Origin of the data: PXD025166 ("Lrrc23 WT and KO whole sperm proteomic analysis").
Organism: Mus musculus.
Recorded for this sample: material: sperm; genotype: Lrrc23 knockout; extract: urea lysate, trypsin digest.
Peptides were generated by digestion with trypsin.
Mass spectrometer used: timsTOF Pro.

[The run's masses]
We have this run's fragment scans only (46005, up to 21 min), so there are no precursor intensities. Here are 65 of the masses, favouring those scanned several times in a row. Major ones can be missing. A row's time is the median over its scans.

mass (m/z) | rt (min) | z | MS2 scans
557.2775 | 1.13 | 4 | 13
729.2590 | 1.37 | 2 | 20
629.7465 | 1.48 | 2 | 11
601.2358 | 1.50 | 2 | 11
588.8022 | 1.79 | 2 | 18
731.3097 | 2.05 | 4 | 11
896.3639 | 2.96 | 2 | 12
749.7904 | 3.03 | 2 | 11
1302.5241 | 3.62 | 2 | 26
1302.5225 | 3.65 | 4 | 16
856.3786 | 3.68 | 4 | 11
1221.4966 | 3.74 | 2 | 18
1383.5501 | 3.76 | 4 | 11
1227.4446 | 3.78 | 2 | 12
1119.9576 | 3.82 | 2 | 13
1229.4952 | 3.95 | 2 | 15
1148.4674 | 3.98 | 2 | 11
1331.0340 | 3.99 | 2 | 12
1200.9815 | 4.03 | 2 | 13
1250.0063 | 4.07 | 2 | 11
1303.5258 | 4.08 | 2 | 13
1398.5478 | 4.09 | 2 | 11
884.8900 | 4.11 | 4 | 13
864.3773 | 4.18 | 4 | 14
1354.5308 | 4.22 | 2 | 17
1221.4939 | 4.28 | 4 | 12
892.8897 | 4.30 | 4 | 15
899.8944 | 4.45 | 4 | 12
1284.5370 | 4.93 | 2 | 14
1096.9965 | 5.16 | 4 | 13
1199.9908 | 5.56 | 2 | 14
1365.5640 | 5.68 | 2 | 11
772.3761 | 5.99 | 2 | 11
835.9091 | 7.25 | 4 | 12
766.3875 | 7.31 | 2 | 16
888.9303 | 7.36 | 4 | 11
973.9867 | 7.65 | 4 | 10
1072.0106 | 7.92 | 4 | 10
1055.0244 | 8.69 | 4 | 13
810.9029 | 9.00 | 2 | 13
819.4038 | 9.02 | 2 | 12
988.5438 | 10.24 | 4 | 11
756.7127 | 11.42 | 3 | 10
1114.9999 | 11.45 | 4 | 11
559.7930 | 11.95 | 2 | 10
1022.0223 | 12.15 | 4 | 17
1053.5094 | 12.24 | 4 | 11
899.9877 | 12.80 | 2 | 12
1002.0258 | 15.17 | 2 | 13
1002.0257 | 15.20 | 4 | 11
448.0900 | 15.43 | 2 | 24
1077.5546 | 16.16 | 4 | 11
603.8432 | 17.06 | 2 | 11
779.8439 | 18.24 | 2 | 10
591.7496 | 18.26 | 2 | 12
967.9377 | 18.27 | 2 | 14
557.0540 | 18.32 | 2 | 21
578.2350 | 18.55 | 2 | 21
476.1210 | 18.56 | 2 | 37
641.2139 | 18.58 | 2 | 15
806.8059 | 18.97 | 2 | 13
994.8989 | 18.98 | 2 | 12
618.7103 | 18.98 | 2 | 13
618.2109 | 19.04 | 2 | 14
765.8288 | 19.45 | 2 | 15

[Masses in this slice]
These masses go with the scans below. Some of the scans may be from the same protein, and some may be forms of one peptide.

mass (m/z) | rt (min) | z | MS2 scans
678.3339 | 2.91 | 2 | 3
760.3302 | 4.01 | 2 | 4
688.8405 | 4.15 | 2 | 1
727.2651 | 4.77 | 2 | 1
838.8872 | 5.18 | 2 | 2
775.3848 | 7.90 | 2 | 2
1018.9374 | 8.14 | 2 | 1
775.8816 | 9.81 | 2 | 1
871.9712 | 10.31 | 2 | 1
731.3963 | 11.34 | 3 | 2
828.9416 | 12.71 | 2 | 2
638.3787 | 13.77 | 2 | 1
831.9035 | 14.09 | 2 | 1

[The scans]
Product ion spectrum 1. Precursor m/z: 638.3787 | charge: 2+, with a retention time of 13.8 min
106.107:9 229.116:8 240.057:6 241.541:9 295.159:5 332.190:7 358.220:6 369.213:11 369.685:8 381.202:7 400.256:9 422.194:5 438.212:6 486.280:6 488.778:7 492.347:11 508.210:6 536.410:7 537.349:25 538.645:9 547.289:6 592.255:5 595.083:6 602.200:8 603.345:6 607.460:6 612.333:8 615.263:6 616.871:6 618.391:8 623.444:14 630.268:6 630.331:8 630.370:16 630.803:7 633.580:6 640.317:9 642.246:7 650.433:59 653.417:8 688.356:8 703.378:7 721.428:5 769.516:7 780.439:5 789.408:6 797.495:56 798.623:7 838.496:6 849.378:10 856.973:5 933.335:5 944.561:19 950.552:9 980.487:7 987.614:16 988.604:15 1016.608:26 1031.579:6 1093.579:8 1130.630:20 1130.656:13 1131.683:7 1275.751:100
Candidate sequences: not identified

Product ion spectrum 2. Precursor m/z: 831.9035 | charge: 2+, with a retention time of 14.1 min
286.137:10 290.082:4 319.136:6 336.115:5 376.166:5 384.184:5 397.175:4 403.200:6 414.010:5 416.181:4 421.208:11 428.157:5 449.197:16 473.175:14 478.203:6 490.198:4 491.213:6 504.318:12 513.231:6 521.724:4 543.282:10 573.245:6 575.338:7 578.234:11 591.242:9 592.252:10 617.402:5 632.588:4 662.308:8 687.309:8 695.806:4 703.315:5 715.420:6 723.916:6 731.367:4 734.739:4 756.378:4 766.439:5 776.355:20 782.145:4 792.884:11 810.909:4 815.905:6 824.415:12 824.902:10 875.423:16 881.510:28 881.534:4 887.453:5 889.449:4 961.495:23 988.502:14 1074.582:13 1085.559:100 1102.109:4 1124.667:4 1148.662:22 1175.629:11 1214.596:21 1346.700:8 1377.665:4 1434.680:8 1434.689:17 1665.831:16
Candidate sequences:
1. DLGYEPLVNWEEAK	almost certain
Labelled peaks: y5 662.31 | y6 776.36 | y7 875.42 | y8 988.50 | y9 1085.56 | y9++ 543.28 | y10 1214.60 | y11 1377.67 | y12 1434.69 | b3 286.14 | b4 449.20 | b8 887.45 | a4 421.21

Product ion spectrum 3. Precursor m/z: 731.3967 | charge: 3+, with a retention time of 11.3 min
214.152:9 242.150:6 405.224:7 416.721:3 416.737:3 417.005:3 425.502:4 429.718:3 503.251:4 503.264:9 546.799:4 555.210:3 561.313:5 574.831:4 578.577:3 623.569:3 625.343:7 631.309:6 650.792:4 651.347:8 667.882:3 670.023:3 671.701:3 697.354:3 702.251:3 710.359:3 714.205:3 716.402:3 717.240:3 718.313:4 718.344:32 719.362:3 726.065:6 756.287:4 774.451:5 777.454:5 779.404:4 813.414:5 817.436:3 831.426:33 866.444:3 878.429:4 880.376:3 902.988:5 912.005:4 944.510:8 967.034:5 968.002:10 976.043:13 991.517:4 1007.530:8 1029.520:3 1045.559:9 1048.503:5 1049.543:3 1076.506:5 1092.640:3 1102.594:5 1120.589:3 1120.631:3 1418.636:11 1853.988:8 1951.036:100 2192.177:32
Candidate sequences:
1. (+57.02)-ALPGHLKPFETLLSQNQGGK	about even
Labelled peaks: y5 503.25 | y6 631.31 | y7 718.34 | y8 831.43 | y9 944.51 | y10 1045.56 | y17 1853.99 | y18 1951.04 | b2 242.15 | b7 774.45 | y8-H2O 813.41 | y18-H2O++ 967.03 | a2 214.15 | prec 2192.18 | int. LPGH 405.22

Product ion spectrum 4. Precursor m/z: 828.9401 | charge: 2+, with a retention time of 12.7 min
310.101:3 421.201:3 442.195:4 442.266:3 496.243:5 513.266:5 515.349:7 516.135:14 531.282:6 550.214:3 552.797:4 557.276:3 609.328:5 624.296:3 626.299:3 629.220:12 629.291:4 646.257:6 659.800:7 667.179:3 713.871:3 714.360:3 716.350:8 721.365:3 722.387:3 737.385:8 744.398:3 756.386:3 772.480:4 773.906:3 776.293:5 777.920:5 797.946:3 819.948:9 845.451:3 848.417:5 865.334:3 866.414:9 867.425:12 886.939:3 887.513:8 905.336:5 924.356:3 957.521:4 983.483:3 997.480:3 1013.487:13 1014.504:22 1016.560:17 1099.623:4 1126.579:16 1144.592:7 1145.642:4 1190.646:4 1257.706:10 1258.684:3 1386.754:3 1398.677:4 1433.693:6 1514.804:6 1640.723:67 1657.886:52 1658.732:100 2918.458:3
Candidate sequences:
1. AAAGELQEDSGLLALAK	highly likely
Labelled peaks: y5 515.35 | y8 772.48 | y9 887.51 | y10 1016.56 | y12 1257.71 | y13 1386.75 | y14++ 722.39 | y15 1514.80 | b6 513.27 | y14-NH3++ 713.87 | b7-NH3 624.30 | prec-H2O++ 819.95

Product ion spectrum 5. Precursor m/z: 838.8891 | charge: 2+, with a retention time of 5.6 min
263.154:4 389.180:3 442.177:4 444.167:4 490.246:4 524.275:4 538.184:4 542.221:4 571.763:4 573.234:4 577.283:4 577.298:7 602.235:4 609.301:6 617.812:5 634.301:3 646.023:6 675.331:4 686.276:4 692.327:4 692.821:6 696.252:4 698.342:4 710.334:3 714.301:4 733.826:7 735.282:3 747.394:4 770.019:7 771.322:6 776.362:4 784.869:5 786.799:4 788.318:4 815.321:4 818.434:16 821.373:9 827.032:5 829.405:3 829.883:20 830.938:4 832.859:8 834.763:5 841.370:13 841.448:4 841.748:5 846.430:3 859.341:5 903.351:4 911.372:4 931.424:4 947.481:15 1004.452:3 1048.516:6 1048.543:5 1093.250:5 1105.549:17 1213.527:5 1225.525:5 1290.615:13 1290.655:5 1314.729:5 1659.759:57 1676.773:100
Candidate sequences:
1. QEEGQGTEAGLESVSR	almost certain
Labelled peaks: y5 577.30 | y7 747.39 | y8 818.43 | y9 947.48 | y10 1048.52 | y11 1105.55 | y13 1290.62 | y14++ 710.33 | b4 444.17 | b8 859.34 | prec-H2O++ 829.88 | prec 1676.77

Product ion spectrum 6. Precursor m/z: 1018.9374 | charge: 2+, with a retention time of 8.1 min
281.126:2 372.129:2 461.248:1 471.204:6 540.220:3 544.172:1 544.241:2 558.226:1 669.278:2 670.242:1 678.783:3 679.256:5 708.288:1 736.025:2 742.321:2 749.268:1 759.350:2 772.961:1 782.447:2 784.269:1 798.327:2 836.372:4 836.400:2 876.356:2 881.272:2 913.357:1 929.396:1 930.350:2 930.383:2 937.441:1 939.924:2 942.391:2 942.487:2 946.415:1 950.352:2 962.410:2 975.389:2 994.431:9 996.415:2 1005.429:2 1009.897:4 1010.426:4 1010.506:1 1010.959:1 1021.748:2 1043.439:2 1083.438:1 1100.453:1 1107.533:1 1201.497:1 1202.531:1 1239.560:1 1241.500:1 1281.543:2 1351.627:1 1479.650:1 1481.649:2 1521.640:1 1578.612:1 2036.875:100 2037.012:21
Candidate sequences:
1. (+57.02)-GPC(+57.02)VSENEIGTGGTC(+57.02)QWK	about even
Labelled peaks: y3 461.25 | y7 836.37 | y9 994.43 | y10 1107.53 | y13 1479.65 | b3 372.13 | b4 471.20 | b5 558.23 | b8 930.35 | b9 1043.44 | b10 1100.45 | b11 1201.50 | b5-H2O 540.22 | b6-H2O 669.28 | b10-NH3 1083.44 | b12-NH3 1241.50 | prec-NH3++ 1010.43 | prec 2036.88

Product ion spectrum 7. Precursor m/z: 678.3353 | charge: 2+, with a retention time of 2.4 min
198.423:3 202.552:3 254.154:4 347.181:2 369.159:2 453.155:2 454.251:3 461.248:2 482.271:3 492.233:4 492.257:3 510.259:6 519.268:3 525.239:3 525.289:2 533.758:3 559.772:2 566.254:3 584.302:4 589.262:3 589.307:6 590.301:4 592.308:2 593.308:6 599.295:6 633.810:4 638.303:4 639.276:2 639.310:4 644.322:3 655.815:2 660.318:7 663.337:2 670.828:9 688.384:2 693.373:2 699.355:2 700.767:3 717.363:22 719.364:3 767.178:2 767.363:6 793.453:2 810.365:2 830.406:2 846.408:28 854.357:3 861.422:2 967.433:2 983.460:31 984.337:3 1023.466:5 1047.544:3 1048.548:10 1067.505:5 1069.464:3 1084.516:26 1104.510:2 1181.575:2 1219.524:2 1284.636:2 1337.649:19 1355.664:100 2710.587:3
Candidate sequences:
1. ASLTHEQQQSAR	almost certain
Labelled peaks: y4 461.25 | y5 589.31 | y6 717.36 | y7 846.41 | y8 983.46 | y8++ 492.23 | y9 1084.52 | y10++ 599.30 | y11 1284.64 | b5 510.26 | b6 639.31 | b7 767.36 | b9 1023.47 | b11 1181.58 | y6-H2O 699.36 | y9-NH3 1067.51 | y9-H2O++ 533.76 | y10-H2O++ 590.30 | y11-H2O++ 633.81 | b3-H2O 254.15 | b5-H2O 492.26 | a5 482.27 | prec 1355.66

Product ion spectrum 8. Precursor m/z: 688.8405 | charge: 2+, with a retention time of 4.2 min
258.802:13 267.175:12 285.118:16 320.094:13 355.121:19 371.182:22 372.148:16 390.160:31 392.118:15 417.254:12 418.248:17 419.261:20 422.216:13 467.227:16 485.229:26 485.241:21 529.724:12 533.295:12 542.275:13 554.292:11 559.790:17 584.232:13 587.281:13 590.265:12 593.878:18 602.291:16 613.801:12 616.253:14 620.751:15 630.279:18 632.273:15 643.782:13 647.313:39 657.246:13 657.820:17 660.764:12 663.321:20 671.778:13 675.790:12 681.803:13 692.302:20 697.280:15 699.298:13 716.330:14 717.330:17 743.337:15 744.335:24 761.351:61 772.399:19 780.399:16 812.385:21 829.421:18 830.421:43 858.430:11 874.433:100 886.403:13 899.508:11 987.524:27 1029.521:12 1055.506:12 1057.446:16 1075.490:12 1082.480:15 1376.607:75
Candidate sequences:
1. SSQSLLNSGNQKN	more likely than not
Labelled peaks: y6 647.31 | y7 761.35 | y9 987.52 | b4 390.16 | b9 874.43 | y6-NH3 630.28 | y7-H2O 743.34 | y7-NH3 744.34 | b3-H2O 285.12 | b4-H2O 372.15 | b5-H2O 485.24 | b12-H2O++ 613.80

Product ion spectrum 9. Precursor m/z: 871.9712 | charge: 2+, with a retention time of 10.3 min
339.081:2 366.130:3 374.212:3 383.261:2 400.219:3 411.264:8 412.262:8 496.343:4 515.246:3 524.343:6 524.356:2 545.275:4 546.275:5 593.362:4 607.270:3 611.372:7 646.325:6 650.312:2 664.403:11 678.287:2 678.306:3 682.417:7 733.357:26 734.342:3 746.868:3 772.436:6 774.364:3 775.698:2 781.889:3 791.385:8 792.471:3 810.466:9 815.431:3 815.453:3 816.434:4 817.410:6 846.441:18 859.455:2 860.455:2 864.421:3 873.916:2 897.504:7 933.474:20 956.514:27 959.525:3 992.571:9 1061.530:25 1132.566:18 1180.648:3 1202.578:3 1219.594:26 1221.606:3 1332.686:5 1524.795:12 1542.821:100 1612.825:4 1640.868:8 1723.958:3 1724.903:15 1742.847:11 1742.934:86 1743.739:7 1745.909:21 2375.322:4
Candidate sequences:
1. ISPLLSAQSISTGNQAR	almost certain
Labelled peaks: y3 374.21 | y5 545.28 | y6 646.33 | y7 733.36 | y8 846.44 | y9 933.47 | y10 1061.53 | y11 1132.57 | y12 1219.59 | y13 1332.69 | y15 1542.82 | y16++ 815.43 | b4 411.26 | b5 524.34 | b6 611.37 | b7 682.42 | b8 810.47 | b9 897.50 | y12-NH3 1202.58 | y15-H2O 1524.80 | y16-NH3 1612.83 | b6-H2O 593.36 | b7-H2O 664.40 | b10-H2O 992.57 | b12-H2O 1180.65 | prec 1742.93 | int. LSAQ 400.22

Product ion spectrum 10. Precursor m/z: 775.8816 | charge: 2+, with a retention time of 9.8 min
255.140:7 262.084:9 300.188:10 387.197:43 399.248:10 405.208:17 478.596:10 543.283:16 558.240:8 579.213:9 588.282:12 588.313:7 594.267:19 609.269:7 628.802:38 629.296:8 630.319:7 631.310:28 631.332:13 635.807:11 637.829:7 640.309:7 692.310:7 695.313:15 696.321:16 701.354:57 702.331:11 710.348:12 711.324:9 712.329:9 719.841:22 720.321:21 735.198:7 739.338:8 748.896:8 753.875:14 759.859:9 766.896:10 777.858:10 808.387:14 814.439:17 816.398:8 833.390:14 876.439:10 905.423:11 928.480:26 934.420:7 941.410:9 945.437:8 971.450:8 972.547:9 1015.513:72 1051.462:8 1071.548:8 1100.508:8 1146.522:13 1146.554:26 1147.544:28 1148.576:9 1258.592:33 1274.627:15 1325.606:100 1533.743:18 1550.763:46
Candidate sequences:
1. IYQMSNLASGVPDR	about even
2. LYQMSNLASGVPDR	about even
Labelled peaks (first sequence): y3 387.20 | y5 543.28 | y6 630.32 | y7 701.35 | y8 814.44 | y9 928.48 | y10 1015.51 | y11 1146.55 | b3 405.21 | y12-H2O++ 628.80 | y12-NH3++ 629.30 | b7-NH3 833.39 | b11-NH3 1147.54 | prec 1550.76

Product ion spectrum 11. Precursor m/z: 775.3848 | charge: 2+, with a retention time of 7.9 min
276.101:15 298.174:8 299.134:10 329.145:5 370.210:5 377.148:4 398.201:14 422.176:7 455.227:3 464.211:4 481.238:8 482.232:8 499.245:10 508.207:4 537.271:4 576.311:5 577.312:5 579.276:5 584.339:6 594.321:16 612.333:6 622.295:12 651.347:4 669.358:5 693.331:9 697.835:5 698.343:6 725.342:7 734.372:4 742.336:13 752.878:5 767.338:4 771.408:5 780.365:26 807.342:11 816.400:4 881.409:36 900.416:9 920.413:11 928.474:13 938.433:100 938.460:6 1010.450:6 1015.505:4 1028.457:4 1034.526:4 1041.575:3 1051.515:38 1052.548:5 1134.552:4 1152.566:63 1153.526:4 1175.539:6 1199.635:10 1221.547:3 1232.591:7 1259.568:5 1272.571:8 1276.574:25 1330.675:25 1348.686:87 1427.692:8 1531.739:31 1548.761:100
Candidate sequences:
1. SNPVTLGTSASISC(+57.02)R	almost certain
Labelled peaks: y3 422.18 | y5 622.30 | y6 693.33 | y7 780.37 | y8 881.41 | y9 938.43 | y10 1051.52 | y11 1152.57 | y13 1348.69 | b3 299.13 | b4 398.20 | b5 499.25 | b6 612.33 | b7 669.36 | b10 928.47 | b11 1015.51 | y9-H2O 920.41 | y11-H2O 1134.55 | y13-H2O 1330.68 | b5-H2O 481.24 | b6-H2O 594.32 | b7-H2O 651.35 | a6 584.34 | int. PVT 298.17

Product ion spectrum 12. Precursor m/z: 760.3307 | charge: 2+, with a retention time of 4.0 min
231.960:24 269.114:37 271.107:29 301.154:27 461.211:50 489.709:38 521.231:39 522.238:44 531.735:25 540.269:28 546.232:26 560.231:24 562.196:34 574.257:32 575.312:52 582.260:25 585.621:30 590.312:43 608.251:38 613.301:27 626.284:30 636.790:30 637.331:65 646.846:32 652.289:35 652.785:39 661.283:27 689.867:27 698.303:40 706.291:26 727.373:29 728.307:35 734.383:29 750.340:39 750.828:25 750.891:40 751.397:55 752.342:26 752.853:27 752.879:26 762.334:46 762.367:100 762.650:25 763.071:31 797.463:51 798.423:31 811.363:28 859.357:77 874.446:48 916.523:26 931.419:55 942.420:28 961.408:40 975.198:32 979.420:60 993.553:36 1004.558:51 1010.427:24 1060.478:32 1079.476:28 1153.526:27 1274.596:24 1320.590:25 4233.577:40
Candidate sequences: unknown

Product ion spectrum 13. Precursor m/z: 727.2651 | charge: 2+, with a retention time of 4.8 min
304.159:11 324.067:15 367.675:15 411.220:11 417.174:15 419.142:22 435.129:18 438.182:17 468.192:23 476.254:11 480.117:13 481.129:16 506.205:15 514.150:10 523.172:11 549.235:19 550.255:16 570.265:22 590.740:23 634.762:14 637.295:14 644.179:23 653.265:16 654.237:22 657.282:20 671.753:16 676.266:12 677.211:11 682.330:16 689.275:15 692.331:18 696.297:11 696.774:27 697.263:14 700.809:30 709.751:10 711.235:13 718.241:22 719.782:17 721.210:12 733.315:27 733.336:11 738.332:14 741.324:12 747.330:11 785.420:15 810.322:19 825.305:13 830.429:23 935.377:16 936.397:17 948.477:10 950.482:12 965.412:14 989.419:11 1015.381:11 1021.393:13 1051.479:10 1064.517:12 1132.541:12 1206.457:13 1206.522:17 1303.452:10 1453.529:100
Candidate sequences:
1. NEC(+57.02)DSDYHEER	about even
Labelled peaks: y2 304.16 | y4 570.27 | y5 733.34 | y7 935.38 | y7++ 468.19 | b6 721.21 | prec 1453.53

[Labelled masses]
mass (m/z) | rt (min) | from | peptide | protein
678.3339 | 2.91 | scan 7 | ASLTHEQQQSAR | Chchd6
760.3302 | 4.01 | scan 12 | unlabelled | -
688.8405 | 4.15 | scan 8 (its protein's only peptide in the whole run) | SSQSLLNSGNQKN (uncertain) | Igkv8-19, if the peptide is right (rests on one peptide)
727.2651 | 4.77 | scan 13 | NEC(+57.02)DSDYHEER (uncertain) | Usp9x, if the peptide is right
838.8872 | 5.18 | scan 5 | QEEGQGTEAGLESVSR | Acrbp
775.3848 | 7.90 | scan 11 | SNPVTLGTSASISC(+57.02)R | Ig kappa chain V-II region 17S29.1 (P03976)
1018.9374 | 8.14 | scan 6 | (+57.02)-GPC(+57.02)VSENEIGTGGTC(+57.02)QWK (only a guess) | Sec23a, if the peptide is right
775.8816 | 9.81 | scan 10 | IYQMSNLASGVPDR (I or L uncertain) | Ig kappa chain V-II region 17S29.1 (P03976)
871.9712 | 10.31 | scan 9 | ISPLLSAQSISTGNQAR | Acrbp
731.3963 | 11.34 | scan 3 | (+57.02)-ALPGHLKPFETLLSQNQGGK (only a guess) | Gstp1 (or a close relative), if the peptide is right
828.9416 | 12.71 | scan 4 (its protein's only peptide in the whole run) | AAAGELQEDSGLLALAK | Efhd1 (rests on one peptide)
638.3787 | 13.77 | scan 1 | unlabelled | -
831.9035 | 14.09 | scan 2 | DLGYEPLVNWEEAK | Hsd3b1

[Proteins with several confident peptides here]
- Scans 5 and 9: 2 peptides of Acrosin-binding protein (Acrbp, Q3V140). These scans cover residues 231-246 and 402-418 of its 540 residues.
- Scans 10 and 11: 2 peptides of Ig kappa chain V-II region 17S29.1 (P03976). These scans cover residues 10-24 and 53-66 of its 113 residues.